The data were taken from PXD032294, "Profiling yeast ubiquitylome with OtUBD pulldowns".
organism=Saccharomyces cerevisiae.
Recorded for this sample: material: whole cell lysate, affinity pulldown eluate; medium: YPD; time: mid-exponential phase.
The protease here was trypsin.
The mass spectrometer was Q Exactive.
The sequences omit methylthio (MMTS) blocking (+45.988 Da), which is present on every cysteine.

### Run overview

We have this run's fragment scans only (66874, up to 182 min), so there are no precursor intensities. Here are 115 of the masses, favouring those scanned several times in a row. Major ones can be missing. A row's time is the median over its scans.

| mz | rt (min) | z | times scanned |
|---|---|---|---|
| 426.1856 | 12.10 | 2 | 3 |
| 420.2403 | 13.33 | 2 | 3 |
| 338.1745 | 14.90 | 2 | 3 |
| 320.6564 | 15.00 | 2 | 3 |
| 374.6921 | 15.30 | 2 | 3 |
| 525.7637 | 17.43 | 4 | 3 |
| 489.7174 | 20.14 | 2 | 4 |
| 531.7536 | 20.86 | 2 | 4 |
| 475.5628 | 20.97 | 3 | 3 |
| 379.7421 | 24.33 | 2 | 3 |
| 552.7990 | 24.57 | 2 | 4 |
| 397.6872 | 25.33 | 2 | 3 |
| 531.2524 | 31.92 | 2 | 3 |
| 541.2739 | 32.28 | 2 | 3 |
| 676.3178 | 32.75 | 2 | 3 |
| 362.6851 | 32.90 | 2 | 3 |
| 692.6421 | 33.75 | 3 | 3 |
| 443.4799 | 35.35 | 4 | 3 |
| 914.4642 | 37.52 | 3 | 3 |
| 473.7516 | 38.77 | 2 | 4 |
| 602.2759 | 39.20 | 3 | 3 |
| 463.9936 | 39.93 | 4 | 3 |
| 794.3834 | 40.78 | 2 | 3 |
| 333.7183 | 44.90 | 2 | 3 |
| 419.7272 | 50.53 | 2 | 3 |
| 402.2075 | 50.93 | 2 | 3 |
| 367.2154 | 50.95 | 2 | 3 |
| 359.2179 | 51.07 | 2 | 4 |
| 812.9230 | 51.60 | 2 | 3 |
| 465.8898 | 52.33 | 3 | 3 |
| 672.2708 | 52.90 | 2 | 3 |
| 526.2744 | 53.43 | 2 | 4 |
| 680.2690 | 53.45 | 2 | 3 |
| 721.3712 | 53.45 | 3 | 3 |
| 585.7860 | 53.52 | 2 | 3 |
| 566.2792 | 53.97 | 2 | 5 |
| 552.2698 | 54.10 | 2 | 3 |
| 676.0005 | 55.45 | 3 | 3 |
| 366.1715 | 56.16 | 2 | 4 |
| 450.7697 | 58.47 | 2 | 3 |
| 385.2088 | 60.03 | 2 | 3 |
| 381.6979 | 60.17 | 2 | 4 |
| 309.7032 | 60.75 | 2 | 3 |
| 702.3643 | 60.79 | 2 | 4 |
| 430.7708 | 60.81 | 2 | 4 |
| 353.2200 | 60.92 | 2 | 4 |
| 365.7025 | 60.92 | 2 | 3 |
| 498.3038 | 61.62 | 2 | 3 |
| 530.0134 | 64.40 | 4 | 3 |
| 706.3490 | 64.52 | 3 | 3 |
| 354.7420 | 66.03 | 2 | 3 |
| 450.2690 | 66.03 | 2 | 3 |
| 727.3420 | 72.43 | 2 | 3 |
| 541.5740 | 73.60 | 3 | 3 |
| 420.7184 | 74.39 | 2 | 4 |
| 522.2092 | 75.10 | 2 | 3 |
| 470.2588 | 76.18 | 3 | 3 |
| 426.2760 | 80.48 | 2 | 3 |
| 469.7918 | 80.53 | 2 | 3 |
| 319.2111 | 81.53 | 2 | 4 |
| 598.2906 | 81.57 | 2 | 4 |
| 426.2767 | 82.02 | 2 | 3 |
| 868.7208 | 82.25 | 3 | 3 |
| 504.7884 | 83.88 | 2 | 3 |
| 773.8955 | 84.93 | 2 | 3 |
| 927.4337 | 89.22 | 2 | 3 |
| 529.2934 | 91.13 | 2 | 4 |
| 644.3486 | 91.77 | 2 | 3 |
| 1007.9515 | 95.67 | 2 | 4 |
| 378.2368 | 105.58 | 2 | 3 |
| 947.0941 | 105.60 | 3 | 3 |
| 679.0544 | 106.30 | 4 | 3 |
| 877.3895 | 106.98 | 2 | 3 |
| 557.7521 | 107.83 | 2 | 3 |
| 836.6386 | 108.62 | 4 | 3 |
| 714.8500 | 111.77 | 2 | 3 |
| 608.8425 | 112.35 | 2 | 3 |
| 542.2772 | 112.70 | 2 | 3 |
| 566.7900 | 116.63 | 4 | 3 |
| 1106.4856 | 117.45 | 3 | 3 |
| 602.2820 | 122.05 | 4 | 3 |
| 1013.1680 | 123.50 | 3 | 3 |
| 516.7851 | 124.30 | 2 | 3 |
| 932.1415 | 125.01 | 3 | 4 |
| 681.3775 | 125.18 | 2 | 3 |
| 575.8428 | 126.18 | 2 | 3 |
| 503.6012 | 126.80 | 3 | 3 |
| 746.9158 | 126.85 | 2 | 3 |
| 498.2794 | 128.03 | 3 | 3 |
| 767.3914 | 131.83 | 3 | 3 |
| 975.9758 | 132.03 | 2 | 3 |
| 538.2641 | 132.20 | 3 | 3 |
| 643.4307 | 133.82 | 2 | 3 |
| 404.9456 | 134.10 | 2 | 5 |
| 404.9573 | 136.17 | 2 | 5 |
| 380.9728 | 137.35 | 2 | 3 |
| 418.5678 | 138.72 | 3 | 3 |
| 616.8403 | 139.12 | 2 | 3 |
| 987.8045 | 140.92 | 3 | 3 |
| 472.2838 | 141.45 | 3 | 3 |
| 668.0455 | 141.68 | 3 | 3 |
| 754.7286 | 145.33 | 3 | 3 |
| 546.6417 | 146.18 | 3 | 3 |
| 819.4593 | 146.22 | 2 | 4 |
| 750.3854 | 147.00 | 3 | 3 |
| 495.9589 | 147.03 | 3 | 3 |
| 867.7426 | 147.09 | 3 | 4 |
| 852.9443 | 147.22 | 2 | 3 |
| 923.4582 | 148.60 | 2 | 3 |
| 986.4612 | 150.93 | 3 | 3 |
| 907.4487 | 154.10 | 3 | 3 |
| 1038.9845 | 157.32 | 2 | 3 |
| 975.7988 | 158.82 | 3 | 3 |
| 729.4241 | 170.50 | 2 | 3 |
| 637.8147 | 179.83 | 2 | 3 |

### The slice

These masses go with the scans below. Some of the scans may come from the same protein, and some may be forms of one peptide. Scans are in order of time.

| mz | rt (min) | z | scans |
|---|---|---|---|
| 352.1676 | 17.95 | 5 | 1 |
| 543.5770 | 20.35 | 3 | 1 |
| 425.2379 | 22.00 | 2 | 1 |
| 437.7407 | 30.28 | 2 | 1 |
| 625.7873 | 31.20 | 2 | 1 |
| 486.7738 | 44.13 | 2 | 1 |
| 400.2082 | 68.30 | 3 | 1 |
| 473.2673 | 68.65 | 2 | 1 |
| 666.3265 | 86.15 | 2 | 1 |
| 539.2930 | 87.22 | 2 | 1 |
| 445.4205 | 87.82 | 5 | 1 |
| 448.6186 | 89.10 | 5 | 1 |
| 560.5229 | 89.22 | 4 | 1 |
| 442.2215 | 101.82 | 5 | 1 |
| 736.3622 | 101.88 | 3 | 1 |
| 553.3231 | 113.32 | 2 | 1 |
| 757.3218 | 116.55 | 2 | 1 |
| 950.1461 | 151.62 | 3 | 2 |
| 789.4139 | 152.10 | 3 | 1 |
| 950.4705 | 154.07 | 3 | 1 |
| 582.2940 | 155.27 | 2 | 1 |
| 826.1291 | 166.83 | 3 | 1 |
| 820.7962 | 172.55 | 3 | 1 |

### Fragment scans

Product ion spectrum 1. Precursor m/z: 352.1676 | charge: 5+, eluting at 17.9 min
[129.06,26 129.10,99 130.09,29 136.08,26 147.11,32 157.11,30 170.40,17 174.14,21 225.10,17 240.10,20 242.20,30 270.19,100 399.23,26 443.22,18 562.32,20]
Peak assignments: y1-H2O 129.10; y1-NH3 130.09; y1 147.11; int(SH) 225.10; a2 242.20; b2 270.19; b3 399.23; y7 2+ 443.22
Best match: RLEEDNDEEQSHKK
Confidence in the match: 0.90
Competing matches: none found
From: DNA-directed RNA polymerase I subunit RPA190 (RPA190, P10964)

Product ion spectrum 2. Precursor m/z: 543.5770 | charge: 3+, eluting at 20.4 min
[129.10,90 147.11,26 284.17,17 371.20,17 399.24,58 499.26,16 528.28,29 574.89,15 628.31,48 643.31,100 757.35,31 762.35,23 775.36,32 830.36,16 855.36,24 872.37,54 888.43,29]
Peak assignments: y1-H2O 129.10; y1 147.11; y2 284.17; y3 371.20; b3 399.24; y4 499.26; b4 528.28; y5 628.31; b5 643.31; b6 757.35; b7-NH3 855.36; b7 872.37
Best match: RLEEDNDEEQSHK
Confidence in the match: 0.99
Competing matches: none found
From: DNA-directed RNA polymerase I subunit RPA190 (RPA190, P10964)

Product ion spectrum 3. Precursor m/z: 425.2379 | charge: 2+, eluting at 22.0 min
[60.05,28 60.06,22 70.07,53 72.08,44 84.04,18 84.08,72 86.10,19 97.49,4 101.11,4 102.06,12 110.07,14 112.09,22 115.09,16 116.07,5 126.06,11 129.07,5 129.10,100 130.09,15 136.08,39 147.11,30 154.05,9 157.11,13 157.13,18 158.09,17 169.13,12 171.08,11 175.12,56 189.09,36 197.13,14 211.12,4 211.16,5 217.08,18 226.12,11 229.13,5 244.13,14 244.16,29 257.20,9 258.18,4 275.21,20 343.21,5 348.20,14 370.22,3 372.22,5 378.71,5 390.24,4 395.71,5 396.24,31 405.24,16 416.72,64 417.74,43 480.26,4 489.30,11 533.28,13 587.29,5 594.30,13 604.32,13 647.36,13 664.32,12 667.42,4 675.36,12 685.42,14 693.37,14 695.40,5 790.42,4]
Peak assignments: V immonium 72.08; R-NH3 immonium 112.09; Y immonium 136.08; y1-H2O 157.11; y1-NH3 158.09; y1 175.12; y2-NH3 229.13; b3 370.22; parent-NH3 2+ 416.72; y4 480.26; b4 533.28; b5-NH3 587.29; y5 594.30; b5 604.32; a6 647.36; b6 675.36; y6 693.37
Best match: RVNYAAR
Confidence in the match: 0.99
Competing matches: none found
From: DNA-directed RNA polymerase I subunit RPA190 (RPA190, P10964)

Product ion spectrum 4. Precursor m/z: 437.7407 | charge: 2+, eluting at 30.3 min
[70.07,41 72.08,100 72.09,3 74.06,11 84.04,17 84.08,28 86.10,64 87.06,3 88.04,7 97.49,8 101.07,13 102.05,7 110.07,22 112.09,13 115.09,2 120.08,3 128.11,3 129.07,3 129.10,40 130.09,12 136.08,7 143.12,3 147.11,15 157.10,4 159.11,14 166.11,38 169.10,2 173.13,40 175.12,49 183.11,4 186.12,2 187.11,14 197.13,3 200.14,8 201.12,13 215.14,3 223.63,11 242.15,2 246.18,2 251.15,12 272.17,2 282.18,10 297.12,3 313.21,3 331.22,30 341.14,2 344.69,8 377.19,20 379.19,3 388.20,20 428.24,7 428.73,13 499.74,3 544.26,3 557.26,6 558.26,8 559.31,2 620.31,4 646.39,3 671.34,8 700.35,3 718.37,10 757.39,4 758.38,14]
Peak assignments: V immonium 72.08; E-H2O immonium 84.04; L/I immonium 86.10; D immonium 88.04; E immonium 102.05; R-NH3 immonium 112.09; a2 159.11; b2-H2O 169.10; int(SL-CO) 173.13; y1 175.12; int(SL-H2O) 183.11; b2 187.11; int(SL) 201.12; b3-H2O 282.18; y2-H2O 313.21; y2 331.22; y5 2+ 344.69; y6 2+ 388.20; y3-H2O 428.24; parent-H2O 2+ 428.73; b5 544.26; y4-NH3 558.26; y5-NH3 671.34; b6 700.35; y6-H2O 757.39; y6-NH3 758.38
Best match: VSLEDRR
Confidence in the match: 0.80
Competing matches: none found
From: DNA-directed RNA polymerase I subunit RPA190 (RPA190, P10964), if the peptide is right

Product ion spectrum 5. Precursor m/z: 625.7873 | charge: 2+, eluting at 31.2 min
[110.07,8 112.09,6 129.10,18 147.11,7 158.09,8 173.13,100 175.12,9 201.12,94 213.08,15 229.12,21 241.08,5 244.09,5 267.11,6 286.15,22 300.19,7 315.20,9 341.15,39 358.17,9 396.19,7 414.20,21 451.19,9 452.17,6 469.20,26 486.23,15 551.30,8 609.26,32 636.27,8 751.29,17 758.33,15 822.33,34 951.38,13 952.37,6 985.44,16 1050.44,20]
Peak assignments: y1-H2O 129.10; y1 147.11; a2 173.13; b2 201.12; int(VE) 229.12; b3 300.19; y5 636.27; y6 751.29; y7-CH4SO 758.33; y7 822.33; y8 951.38; y9 1050.44
Best match: SIVEAN(deam)NNM(ox)NK
Confidence in the match: 0.75
Competing matches: SIVEANNN(deam)M(ox)NK (0.10); SIVEANNNM(ox)N(deam)K (0.10); SIVEANN(deam)NM(ox)NK (0.05)
From: DNA-directed RNA polymerase I subunit RPA190 (RPA190, P10964)

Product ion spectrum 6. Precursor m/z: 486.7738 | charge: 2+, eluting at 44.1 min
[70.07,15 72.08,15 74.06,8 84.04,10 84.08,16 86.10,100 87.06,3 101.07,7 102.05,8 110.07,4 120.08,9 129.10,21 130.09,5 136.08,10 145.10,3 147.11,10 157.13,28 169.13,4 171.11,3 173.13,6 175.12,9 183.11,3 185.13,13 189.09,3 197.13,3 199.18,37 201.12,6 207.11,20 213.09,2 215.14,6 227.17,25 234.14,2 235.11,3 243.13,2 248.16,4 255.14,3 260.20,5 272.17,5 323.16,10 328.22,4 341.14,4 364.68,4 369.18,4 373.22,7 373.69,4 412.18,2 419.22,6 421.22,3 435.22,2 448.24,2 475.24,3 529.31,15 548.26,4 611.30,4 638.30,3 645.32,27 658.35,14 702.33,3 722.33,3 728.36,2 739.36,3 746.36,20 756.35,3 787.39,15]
Peak assignments: P immonium 70.07; T immonium 74.06; E-H2O immonium 84.04; K-NH3 immonium 84.08; L/I immonium 86.10; N immonium 87.06; E immonium 102.05; y1-H2O 129.10; y1-NH3 130.09; y1 147.11; int(LT-H2O) 197.13; a2 199.18; int(LT) 215.14; b2 227.17; y2 234.14; y6 2+ 323.16; b3 328.22; int(PEN) 341.14; y7-H2O 2+ 364.68; y7 2+ 373.69; y4 419.22; y8-H2O 2+ 421.22; y5 548.26; y6 645.32; y7-H2O 728.36; y7 746.36
Best match: LLTPENASK
Confidence in the match: 0.99
Competing matches: none found
From: Vacuolar zinc transporter COT1 (COT1, P32798)
Further peaks fit a co-eluting peptide: ALEEGVTPR (2+), giving y1 175.12; b2 185.13; y2 272.17; y3 373.22; y5 529.31; y6 658.35; y7 787.39

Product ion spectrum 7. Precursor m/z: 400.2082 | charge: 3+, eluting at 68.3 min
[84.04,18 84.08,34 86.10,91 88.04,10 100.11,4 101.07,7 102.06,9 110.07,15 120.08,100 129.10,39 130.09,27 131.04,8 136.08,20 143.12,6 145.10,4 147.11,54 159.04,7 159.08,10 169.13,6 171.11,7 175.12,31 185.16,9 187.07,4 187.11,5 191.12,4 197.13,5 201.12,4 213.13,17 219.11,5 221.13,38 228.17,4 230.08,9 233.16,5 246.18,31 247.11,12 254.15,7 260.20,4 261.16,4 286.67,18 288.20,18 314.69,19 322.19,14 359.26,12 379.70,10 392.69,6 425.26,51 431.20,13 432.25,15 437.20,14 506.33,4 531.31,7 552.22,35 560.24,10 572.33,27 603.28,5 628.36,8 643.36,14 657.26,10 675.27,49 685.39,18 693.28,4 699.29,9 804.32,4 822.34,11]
Peak assignments: E-H2O immonium 84.04; K-NH3 immonium 84.08; L/I immonium 86.10; D immonium 88.04; a1 102.06; F immonium 120.08; y1-H2O 129.10; y1-NH3 130.09; Y immonium 136.08; y1 147.11; y2-H2O 228.17; int(FI-CO) 233.16; y2 246.18; int(FI) 261.16; y3 359.26; b3-H2O 431.20; y4 506.33; b4-H2O 560.24; b5-H2O 675.27; b5 693.28; b6-H2O 822.34
Best match: EYREDFIVK
Confidence in the match: 0.99
Competing matches: none found
From: Elongator complex protein 3 (ELP3, Q02908)

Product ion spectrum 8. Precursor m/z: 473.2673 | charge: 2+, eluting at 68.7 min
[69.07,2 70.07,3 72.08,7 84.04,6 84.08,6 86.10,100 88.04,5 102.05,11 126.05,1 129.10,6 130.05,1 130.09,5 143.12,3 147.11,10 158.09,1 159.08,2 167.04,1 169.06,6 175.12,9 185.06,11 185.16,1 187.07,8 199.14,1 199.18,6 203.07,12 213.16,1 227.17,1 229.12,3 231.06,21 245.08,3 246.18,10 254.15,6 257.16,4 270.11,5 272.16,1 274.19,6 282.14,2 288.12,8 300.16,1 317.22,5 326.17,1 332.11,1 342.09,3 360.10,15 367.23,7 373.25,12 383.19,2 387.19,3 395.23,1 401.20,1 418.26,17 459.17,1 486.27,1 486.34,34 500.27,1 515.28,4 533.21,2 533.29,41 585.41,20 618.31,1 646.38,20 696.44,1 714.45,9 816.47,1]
Peak assignments: V immonium 72.08; E-H2O immonium 84.04; K-NH3 immonium 84.08; L/I immonium 86.10; D immonium 88.04; a1 102.05; y1-H2O 129.10; y1-NH3 130.09; y1 147.11; a2 159.08; b2-H2O 169.06; b2 187.07; int(LI-CO) 199.18; int(LI) 227.17; int(ID) 229.12; y2 246.18; int(DTA-H2O) 270.11; a3 272.16; b3-H2O 282.14; int(DTA) 288.12; b3 300.16; y3 317.22; int(DTAV) 387.19; b4-H2O 395.23; int(IDTA) 401.20; y4 418.26; y5-H2O 515.28; y5 533.29; y6 646.38; y8 816.47
Best match: EGLIDTAVK
Confidence in the match: 0.99
Competing matches: none found
From: DNA-directed RNA polymerase I subunit RPA190 (RPA190, P10964) (or a close relative)

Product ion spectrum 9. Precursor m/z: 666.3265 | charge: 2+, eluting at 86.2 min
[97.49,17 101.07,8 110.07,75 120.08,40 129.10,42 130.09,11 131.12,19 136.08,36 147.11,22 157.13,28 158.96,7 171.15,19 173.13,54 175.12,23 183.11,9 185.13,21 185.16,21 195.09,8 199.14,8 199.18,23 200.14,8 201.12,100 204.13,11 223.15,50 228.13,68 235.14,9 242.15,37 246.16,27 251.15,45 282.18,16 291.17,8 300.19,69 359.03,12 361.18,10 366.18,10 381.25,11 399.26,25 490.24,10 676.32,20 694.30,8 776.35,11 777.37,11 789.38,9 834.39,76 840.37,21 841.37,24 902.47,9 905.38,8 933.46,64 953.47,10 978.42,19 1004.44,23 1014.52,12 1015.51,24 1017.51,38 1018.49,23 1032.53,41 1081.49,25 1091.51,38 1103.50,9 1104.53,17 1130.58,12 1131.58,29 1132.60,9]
Peak assignments: H immonium 110.07; y1 175.12; a2 223.15; b2 251.15; b3 366.18; y4-CH4SO 490.24; y9-CH4SO 1017.51; y9 1081.49; y10-CH4SO 1130.58
Best match: HLDLIADM(ox)MTR
Confidence in the match: 0.55
Competing matches: HLDLIADMM(ox)TR (0.35)
From: DNA-directed RNA polymerase I subunit RPA190 (RPA190, P10964)

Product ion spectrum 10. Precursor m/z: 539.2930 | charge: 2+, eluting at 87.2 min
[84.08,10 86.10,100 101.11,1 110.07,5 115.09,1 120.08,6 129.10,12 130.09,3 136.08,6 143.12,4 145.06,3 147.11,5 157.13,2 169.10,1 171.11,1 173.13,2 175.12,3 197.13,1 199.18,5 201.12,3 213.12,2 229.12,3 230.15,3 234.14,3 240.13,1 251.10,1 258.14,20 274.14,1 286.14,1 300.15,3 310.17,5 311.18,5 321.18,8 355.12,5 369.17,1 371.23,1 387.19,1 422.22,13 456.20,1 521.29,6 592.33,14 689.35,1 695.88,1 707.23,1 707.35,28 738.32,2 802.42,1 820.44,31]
Peak assignments: K-NH3 immonium 84.08; L/I immonium 86.10; K immonium 101.11; y1-H2O 129.10; y1-NH3 130.09; int(GI-CO) 143.12; b2 145.06; y1 147.11; int(GI) 171.11; int(VT-CO) 173.13; int(VT) 201.12; int(LD) 229.12; a3 230.15; y2 234.14; b3-H2O 240.13; b3 258.14; int(DAV) 286.14; int(LDA) 300.15; y3 321.18; b4 371.23; int(DAVT) 387.19; y4 422.22; y5 521.29; y6 592.33; y7-H2O 689.35; y7 707.35; y8-H2O 802.42; y8 820.44
Best match: SGILDAVTSSK
Confidence in the match: 0.99
Competing matches: none found
From: DNA-directed RNA polymerase I subunit RPA190 (RPA190, P10964)

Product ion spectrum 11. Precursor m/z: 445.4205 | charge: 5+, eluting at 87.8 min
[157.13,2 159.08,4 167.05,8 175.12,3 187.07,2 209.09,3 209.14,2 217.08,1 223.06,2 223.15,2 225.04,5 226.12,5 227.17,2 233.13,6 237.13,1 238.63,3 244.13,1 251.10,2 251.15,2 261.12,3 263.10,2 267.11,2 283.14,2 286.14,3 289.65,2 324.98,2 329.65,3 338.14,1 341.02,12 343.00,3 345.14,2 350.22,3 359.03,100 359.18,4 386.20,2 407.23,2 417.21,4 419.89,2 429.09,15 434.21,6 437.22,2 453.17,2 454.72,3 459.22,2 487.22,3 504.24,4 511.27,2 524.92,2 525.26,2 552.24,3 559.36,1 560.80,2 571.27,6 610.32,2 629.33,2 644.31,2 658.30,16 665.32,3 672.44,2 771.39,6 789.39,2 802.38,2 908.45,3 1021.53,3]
Peak assignments: y1 175.12; b2-H2O 226.12; b2 244.13; y4 2+ 286.14; y5 2+ 329.65; int(AEH) 338.14; int(HVI) 350.22; y2-H2O 359.18; y6 2+ 386.20; y10 3+ 419.89; y3 434.21; int(AEHV) 437.22; int(DAEH) 453.17; y7 2+ 454.72; b4-NH3 487.22; b4 504.24; y8 2+ 511.27; y13 3+ 524.92; y13 3+ 13C 525.26; b9 2+ 552.24; y9 2+ 560.80; y4 571.27; y10 2+ 629.33; y5 658.30; y6 771.39; y7 908.45; y8 1021.53
Best match: DKPYFDAEHVIHISHGW(ox)R
Confidence in the match: 0.75
Competing matches: none found
From: Glycerol-1-phosphate phosphohydrolase 1 (GPP1, P41277), if the peptide is right

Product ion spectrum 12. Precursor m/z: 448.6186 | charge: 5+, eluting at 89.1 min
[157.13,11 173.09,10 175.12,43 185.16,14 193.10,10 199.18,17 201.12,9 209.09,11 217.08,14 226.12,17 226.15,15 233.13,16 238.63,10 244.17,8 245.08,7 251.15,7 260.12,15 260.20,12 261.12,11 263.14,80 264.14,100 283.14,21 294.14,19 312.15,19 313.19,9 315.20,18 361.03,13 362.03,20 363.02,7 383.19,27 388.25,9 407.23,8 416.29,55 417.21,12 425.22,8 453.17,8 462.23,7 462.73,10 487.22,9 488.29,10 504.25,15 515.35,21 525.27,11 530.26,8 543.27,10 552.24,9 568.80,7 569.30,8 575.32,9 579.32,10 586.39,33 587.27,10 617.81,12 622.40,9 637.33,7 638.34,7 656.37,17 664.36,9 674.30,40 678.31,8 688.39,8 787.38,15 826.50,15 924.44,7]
Peak assignments: y1 175.12; b2-H2O 226.12; y4 2+ 294.14; a3 313.19; y10 3+ 425.22; int(DAEH) 453.17; y7 2+ 462.73; b4-NH3 487.22; b4 504.25; y13 3+ 530.26; b9 2+ 552.24; y9 2+ 568.80; y9 2+ 13C 569.30; y4 587.27; y10 2+ 637.33; y5 674.30; y6 787.38; y7 924.44
Best match: DKPYFDAEHVIHISHGW(diox)R
Confidence in the match: 0.85
Competing matches: none found
From: Glycerol-1-phosphate phosphohydrolase 1 (GPP1, P41277)

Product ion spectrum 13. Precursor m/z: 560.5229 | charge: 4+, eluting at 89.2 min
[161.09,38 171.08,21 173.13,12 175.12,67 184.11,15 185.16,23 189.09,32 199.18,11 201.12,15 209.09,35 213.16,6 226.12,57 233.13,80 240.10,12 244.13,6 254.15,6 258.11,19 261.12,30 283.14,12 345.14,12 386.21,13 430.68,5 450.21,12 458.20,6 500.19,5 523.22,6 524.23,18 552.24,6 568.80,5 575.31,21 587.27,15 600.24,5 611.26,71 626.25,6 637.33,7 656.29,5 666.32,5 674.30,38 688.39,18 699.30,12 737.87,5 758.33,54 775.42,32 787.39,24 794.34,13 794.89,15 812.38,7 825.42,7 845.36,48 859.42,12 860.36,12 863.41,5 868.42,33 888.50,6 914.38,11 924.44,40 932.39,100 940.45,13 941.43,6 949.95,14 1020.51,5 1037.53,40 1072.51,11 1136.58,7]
The same neutral mass as scan 12, at another charge and at about the same time. Recurring here: that scan's b9 2+, y1, y4, y5, y6, y7, y9 2+ and y10 2+.
Peak assignments: y1 175.12; b2-H2O 226.12; b2 244.13; y3 450.21; int(SHGW(diox)) 500.19; int(PYFD) 523.22; b9 2+ 552.24; y9 2+ 568.80; y4 587.27; y10 2+ 637.33; y5-H2O 656.29; y5 674.30; y6 787.39; y13 2+ 794.89; y14-H2O 2+ 859.42; y14 2+ 868.42; y7 924.44; y15-NH3 2+ 941.43; y15 2+ 949.95; y8-NH3 1020.51; y8 1037.53; y9 1136.58
Best match: DKPYFDAEHVIHISHGW(diox)R
Confidence in the match: 0.85
Competing matches: none found
From: Glycerol-1-phosphate phosphohydrolase 1 (GPP1, P41277)

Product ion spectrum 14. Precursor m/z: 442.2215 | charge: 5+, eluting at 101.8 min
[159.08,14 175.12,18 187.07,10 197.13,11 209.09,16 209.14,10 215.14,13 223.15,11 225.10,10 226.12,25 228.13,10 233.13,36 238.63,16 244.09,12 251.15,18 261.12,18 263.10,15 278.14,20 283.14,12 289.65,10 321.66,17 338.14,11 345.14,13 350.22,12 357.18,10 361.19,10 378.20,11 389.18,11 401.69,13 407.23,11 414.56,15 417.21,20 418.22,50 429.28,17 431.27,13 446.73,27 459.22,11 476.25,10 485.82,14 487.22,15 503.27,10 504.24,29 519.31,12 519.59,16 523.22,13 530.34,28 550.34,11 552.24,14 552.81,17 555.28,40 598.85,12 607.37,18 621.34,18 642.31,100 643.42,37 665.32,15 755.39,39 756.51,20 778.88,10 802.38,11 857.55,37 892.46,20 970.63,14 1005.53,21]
Compared with scan 12, the neutral mass is about 31.99 Da lighter. The peaks in common include that scan's b4, b9 2+ and y1. Moved by the same mass, divided by the ion's charge: scan 12's y4 to 555.28, y5 to 642.31, y6 to 755.39, y7 to 892.46, y7 2+ to 446.73.
Peak assignments: int(DA-CO) 159.08; y1 175.12; int(DA) 187.07; int(IH-CO) 223.15; int(SH) 225.10; b2-H2O 226.12; int(PY-CO) 233.13; int(IH) 251.15; int(PY) 261.12; int(FD) 263.10; y4 2+ 278.14; y5 2+ 321.66; int(AEH) 338.14; int(HVI) 350.22; y2 361.19; y6 2+ 378.20; y10 3+ 414.56; y3 418.22; y7 2+ 446.73; a4 476.25; b4-NH3 487.22; y8 2+ 503.27; b4 504.24; y13 3+ 519.59; int(PYFD) 523.22; b9 2+ 552.24; y9 2+ 552.81; y4 555.28; y10 2+ 621.34; y5 642.31; y6 755.39; y13 2+ 778.88; y7 892.46; y8 1005.53
Best match: DKPYFDAEHVIHISHGWR
Confidence in the match: 0.99
Competing matches: none found
From: Glycerol-1-phosphate phosphohydrolase 1 (GPP1, P41277)

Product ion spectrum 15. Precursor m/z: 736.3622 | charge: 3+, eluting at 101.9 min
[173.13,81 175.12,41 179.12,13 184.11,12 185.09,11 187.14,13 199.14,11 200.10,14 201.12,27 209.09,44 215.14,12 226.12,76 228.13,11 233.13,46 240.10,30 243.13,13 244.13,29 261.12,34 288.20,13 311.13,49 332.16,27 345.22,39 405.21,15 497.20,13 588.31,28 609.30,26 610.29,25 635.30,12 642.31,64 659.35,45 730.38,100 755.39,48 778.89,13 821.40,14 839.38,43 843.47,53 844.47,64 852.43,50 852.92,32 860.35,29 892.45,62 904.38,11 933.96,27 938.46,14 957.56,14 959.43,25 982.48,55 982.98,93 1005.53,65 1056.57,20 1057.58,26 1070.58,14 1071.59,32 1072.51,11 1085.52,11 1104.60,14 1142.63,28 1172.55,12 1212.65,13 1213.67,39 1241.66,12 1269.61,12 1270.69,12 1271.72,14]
The same neutral mass as scan 14, in a different charge state and at about the same time. Shared peaks include scan 14's y1, y5, y6, y7, y8 and y13 2+.
Peak assignments: y1 175.12; b2-H2O 226.12; b2 244.13; int(YFDA) 497.20; y5 642.31; y6 755.39; y13 2+ 778.89; y14 2+ 852.43; y7 892.45; y15 2+ 933.96; y16 2+ 982.48; y16 2+ 13C 982.98; y8 1005.53; y9 1104.60; y10 1241.66
Best match: DKPYFDAEHVIHISHGWR
Confidence in the match: 0.99
Competing matches: none found
From: Glycerol-1-phosphate phosphohydrolase 1 (GPP1, P41277)

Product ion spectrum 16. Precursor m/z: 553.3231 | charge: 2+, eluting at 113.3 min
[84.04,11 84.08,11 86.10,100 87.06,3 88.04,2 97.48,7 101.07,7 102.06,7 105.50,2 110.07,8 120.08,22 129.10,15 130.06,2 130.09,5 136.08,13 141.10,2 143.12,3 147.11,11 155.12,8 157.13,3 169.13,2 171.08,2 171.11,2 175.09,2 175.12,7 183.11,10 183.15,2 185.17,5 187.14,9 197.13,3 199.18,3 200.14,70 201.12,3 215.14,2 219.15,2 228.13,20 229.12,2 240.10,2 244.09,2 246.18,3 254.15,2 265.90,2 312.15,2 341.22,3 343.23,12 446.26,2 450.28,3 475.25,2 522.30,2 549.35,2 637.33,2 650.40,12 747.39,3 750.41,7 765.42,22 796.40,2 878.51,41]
Peak assignments: K-NH3 immonium 84.08; L/I immonium 86.10; a1 87.06; D immonium 88.04; F immonium 120.08; y1-H2O 129.10; y1-NH3 130.09; y1 147.11; int(TV-H2O) 183.11; a2 200.14; int(TV) 201.12; b2 228.13; int(LD) 229.12; b3 341.22; y3 450.28; y4 549.35; y5 650.40; y6 765.42; y7 878.51
Best match: NILDTVFRK
Confidence in the match: 0.99
Competing matches: none found
From: DNA-directed RNA polymerase I subunit RPA190 (RPA190, P10964)

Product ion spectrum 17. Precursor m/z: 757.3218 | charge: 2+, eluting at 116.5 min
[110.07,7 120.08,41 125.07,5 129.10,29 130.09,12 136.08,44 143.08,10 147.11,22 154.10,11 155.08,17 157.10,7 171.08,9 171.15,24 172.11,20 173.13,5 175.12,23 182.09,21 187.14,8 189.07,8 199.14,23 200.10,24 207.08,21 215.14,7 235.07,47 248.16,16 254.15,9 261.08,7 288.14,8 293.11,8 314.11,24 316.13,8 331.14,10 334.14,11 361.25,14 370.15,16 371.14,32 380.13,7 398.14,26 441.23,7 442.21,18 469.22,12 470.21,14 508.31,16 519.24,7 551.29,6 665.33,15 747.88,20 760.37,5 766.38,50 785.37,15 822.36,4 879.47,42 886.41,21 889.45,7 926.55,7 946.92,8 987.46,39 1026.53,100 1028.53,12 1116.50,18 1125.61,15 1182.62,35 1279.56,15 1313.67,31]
Peak assignments: F immonium 120.08; y1-H2O 129.10; y1-NH3 130.09; Y immonium 136.08; y1 147.11; b2-CH4SO 171.08; a2 207.08; b2 235.07; y2 248.16; b3-CH4SO 334.14; y3 361.25; b3-H2O 380.13; b3 398.14; y4 508.31; y6 785.37; y7 886.41; y8 987.46; y9 1116.50; y10 1279.56
Best match: M(ox)SYETTCQFLTK
Confidence in the match: 0.99
Competing matches: none found
From: DNA-directed RNA polymerase I subunit RPA190 (RPA190, P10964)

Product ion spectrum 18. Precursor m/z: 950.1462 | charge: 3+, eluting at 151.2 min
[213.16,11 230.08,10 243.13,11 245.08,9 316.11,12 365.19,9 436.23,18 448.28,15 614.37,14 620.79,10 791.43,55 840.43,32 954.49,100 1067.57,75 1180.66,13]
Peak assignments: int(ND) 230.08; int(DE) 245.08; int(DEA) 316.11; b3 365.19; b4 436.23; y4 448.28; b12 2+ 620.79; b8 840.43; y9 1067.57; y10 1180.66
Best match: LHNALSGFNGNDIDEAILYSQQSLTK
Confidence in the match: 0.90
Competing matches: none found
From: Elongator complex protein 3 (ELP3, Q02908)

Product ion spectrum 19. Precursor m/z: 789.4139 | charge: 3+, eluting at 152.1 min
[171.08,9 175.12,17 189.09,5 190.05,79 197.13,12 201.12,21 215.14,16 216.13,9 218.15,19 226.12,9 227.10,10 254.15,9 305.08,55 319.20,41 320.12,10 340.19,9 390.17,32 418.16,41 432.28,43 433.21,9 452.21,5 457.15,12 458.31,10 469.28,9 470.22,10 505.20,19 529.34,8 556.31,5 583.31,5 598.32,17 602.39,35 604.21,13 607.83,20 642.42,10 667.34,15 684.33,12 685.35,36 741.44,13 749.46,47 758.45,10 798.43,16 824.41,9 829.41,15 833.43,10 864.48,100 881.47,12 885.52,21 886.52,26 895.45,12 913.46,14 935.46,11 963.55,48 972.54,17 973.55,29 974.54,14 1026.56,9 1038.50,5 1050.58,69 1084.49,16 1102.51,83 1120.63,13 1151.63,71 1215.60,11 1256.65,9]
Peak assignments: int(TS-H2O) 171.08; int(TS) 189.09; b1 190.05; int(PV) 197.13; y2-NH3 201.12; int(IT) 215.14; int(SK) 216.13; y2 218.15; int(PVG) 254.15; b2 305.08; y3 319.20; int(DFG) 320.12; a3 390.17; b3 418.16; y4 432.28; int(DFGI) 433.21; int(PVGSE) 470.22; b4 505.20; int(PVGSEI) 583.31; y6 602.39; y7 749.46; b7 829.41; y8 864.48; y9 963.55; y10 1050.58; b10-H2O 1084.49; b10 1102.51; y11 1151.63
Best match: (ac)-M(ox)DISKPVGSEITSVDFGILTAK
Confidence in the match: 0.99
Competing matches: none found
From: DNA-directed RNA polymerase I subunit RPA190 (RPA190, P10964)

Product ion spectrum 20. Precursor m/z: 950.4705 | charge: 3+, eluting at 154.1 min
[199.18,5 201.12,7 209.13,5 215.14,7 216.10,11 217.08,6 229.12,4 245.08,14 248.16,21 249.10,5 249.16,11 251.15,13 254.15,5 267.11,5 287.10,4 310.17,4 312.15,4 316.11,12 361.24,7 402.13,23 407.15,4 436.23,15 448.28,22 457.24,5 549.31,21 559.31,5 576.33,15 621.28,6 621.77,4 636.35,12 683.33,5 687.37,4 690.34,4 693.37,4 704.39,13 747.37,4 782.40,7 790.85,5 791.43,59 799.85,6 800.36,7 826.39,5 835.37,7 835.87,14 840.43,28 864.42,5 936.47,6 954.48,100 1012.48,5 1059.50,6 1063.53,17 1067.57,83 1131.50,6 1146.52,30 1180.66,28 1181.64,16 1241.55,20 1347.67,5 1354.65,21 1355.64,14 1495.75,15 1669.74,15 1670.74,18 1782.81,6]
Compared with scan 18, this peptide measures about 0.97 Da heavier. Shared peaks include scan 18's b4, b8, y4, y9 and y10. Shifted by that mass, divided by the ion's charge: that scan's b12 2+ to 621.28.
Peak assignments: int(LS) 201.12; int(LT) 215.14; int(SQ) 216.10; int(DE-CO) 217.08; int(DI) 229.12; int(DE) 245.08; y2 248.16; b2 251.15; int(N(deam)GN) 287.10; int(DEA) 316.11; y3 361.24; int(N(deam)GND) 402.13; int(SGFN(deam)) 407.15; b4 436.23; y4 448.28; int(QQSL) 457.24; b5 549.31; y5-NH3 559.31; y5 576.33; b12 2+ 621.28; b6 636.35; y6-NH3 687.37; b7 693.37; y6 704.39; b15-H2O 2+ 790.85; y7 791.43; b15 2+ 799.85; b16 2+ 835.37; b8 840.43; y8-H2O 936.47; y8 954.48; b10 1012.48; y9 1067.57; y10 1180.66; b12 1241.55; b13 1354.65; y13 1495.75; b16 1669.74; b16 13C 1670.74; b17 1782.81
Best match: LHNALSGFN(deam)GNDIDEAILYSQQSLTK
Confidence in the match: 0.95
Competing matches: none found
From: Elongator complex protein 3 (ELP3, Q02908)

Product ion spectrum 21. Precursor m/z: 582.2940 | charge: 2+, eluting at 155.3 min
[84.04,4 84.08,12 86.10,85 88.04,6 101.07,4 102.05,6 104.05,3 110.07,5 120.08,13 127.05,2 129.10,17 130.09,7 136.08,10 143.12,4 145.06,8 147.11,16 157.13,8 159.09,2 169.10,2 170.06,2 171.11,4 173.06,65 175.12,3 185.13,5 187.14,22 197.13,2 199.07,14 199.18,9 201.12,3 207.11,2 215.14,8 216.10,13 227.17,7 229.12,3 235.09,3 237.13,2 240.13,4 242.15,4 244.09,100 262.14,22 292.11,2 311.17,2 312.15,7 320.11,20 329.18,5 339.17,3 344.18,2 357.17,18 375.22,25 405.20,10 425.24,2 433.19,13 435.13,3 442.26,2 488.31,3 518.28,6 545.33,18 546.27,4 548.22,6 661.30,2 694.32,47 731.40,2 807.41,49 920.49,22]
Peak assignments: K-NH3 immonium 84.08; L/I immonium 86.10; a1 88.04; y1-H2O 129.10; y1-NH3 130.09; int(GI-CO) 143.12; a2 145.06; y1 147.11; int(AL-CO) 157.13; int(GI) 171.11; b2 173.06; int(AL) 185.13; int(LL-CO) 199.18; int(LD-CO) 201.12; a3 216.10; int(LL) 227.17; int(LD) 229.12; int(GAL) 242.15; b3 244.09; y2 262.14; int(LCG) 320.11; a4 329.18; b4-H2O 339.17; b4 357.17; y3 375.22; int(LLCG) 433.19; y4 488.31; y5 545.33; y6 694.32; y7 807.41; y8 920.49
Best match: DGALLCGILDK
Confidence in the match: 0.99
Competing matches: none found
From: DNA-directed RNA polymerase I subunit RPA190 (RPA190, P10964)

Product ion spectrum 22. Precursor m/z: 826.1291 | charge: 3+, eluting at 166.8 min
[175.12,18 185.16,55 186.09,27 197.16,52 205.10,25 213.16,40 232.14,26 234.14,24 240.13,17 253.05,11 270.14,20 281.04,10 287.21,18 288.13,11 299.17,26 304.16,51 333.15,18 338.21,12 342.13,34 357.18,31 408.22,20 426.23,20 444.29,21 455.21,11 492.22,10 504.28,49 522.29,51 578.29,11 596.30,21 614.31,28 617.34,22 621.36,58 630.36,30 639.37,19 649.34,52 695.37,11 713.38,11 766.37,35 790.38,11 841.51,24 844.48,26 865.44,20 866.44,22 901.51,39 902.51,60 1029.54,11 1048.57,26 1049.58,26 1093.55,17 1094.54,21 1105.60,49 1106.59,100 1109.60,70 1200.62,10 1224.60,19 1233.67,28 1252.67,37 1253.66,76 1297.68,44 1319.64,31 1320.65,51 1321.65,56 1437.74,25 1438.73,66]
Peak assignments: y2 234.14; b3 338.21; b5-H2O 522.29; y12-CH4SO 2+ 617.34; b6-H2O 621.36; b6 639.37; y12 2+ 649.34; y8 841.51; y11 1200.62; y12 1297.68
Best match: (pyro)-QIITTVLLNVTPPDM(ox)PGINLISK
Confidence in the match: 0.90
Competing matches: none found
From: DNA-directed RNA polymerase I subunit RPA190 (RPA190, P10964)
Further peaks fit a co-eluting peptide: AFM(ox)DGFNELIPEDLVTVFDER (3+), giving y1 175.12; y2 304.16; y6 766.37; y7 865.44; y9 1093.55; y11 1319.64

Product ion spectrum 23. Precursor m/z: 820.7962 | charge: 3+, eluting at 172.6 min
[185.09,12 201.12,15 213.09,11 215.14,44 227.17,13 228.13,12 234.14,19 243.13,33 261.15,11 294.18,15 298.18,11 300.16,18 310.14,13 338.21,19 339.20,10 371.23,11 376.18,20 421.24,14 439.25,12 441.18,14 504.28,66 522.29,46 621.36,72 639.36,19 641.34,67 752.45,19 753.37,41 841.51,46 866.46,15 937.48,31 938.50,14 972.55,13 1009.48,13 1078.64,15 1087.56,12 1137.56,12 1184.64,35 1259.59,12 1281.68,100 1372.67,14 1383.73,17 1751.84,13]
Relative to scan 22, this peptide measures about 16.00 Da lighter. Shared peaks include that scan's b3, b6, y2 and y8. Shifted by that mass, divided by the ion's charge: scan 22's y11 to 1184.64, y12 to 1281.68, y12 2+ to 641.34.
Peak assignments: int(PD-CO) 185.09; int(TV) 201.12; int(PD) 213.09; int(IT) 215.14; int(II) 227.17; int(LN) 228.13; y2 234.14; int(VTP) 298.18; int(PPD) 310.14; b3 338.21; b4-H2O 421.24; b4 439.25; int(PPDM) 441.18; b5-H2O 522.29; b6-H2O 621.36; b6 639.36; y12 2+ 641.34; b7 752.45; y8 841.51; y9 972.55; b10 1078.64; y10 1087.56; y11 1184.64; y12 1281.68
Best match: (pyro)-QIITTVLLNVTPPDMPGINLISK
Confidence in the match: 0.99
Competing matches: none found
From: DNA-directed RNA polymerase I subunit RPA190 (RPA190, P10964)

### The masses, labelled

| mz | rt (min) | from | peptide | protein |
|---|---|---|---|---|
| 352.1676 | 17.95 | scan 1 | RLEEDNDEEQSHKK | RPA190 |
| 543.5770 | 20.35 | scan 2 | RLEEDNDEEQSHK | RPA190 |
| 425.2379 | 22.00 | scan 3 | RVNYAAR | RPA190 |
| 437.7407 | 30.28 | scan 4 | VSLEDRR (uncertain) | RPA190, if the peptide is right |
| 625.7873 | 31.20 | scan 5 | SIVEAN(deam)NNM(ox)NK (site uncertain) | RPA190 |
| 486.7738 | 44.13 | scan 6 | LLTPENASK | COT1 |
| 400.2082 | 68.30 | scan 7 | EYREDFIVK | ELP3 |
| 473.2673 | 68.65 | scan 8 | EGLIDTAVK | RPA190 (or a close relative) |
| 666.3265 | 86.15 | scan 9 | HLDLIADM(ox)MTR (site uncertain) | RPA190 |
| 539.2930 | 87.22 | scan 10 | SGILDAVTSSK | RPA190 |
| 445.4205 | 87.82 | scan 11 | DKPYFDAEHVIHISHGW(ox)R (uncertain) | GPP1, if the peptide is right |
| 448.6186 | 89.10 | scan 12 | DKPYFDAEHVIHISHGW(diox)R | GPP1 |
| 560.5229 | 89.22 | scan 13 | DKPYFDAEHVIHISHGW(diox)R | GPP1 |
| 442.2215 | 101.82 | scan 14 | DKPYFDAEHVIHISHGWR | GPP1 |
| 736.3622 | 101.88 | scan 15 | DKPYFDAEHVIHISHGWR | GPP1 |
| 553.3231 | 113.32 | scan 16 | NILDTVFRK | RPA190 |
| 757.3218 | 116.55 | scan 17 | M(ox)SYETTCQFLTK | RPA190 |
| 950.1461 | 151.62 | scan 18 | LHNALSGFNGNDIDEAILYSQQSLTK | ELP3 |
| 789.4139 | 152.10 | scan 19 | (ac)-M(ox)DISKPVGSEITSVDFGILTAK | RPA190 |
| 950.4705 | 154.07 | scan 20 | LHNALSGFN(deam)GNDIDEAILYSQQSLTK | ELP3 |
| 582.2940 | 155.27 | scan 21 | DGALLCGILDK | RPA190 |
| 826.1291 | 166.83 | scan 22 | (pyro)-QIITTVLLNVTPPDM(ox)PGINLISK | RPA190 |
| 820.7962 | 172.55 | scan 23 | (pyro)-QIITTVLLNVTPPDMPGINLISK | RPA190 |

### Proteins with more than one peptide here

- Scans 1, 2, 3, 5, 8, 9, 10, 16, 17, 19, 21, 22 and 23: 12 peptides of DNA-directed RNA polymerase I subunit RPA190 (RPA190, P10964). These scans cover residues 1-22, 322-330, 475-481, 730-752, 773-783, 889-899, 1004-1012, 1364-1377, 1431-1441, 1581-1591 and 1613-1624 of its 1664 residues. 1 of the peptides could also come from a close relative. Scan 4 may belong here too.
- Scans 7, 18 and 20: 2 peptides of Elongator complex protein 3 (ELP3, Q02908). These scans cover residues 189-223 of its 557 residues.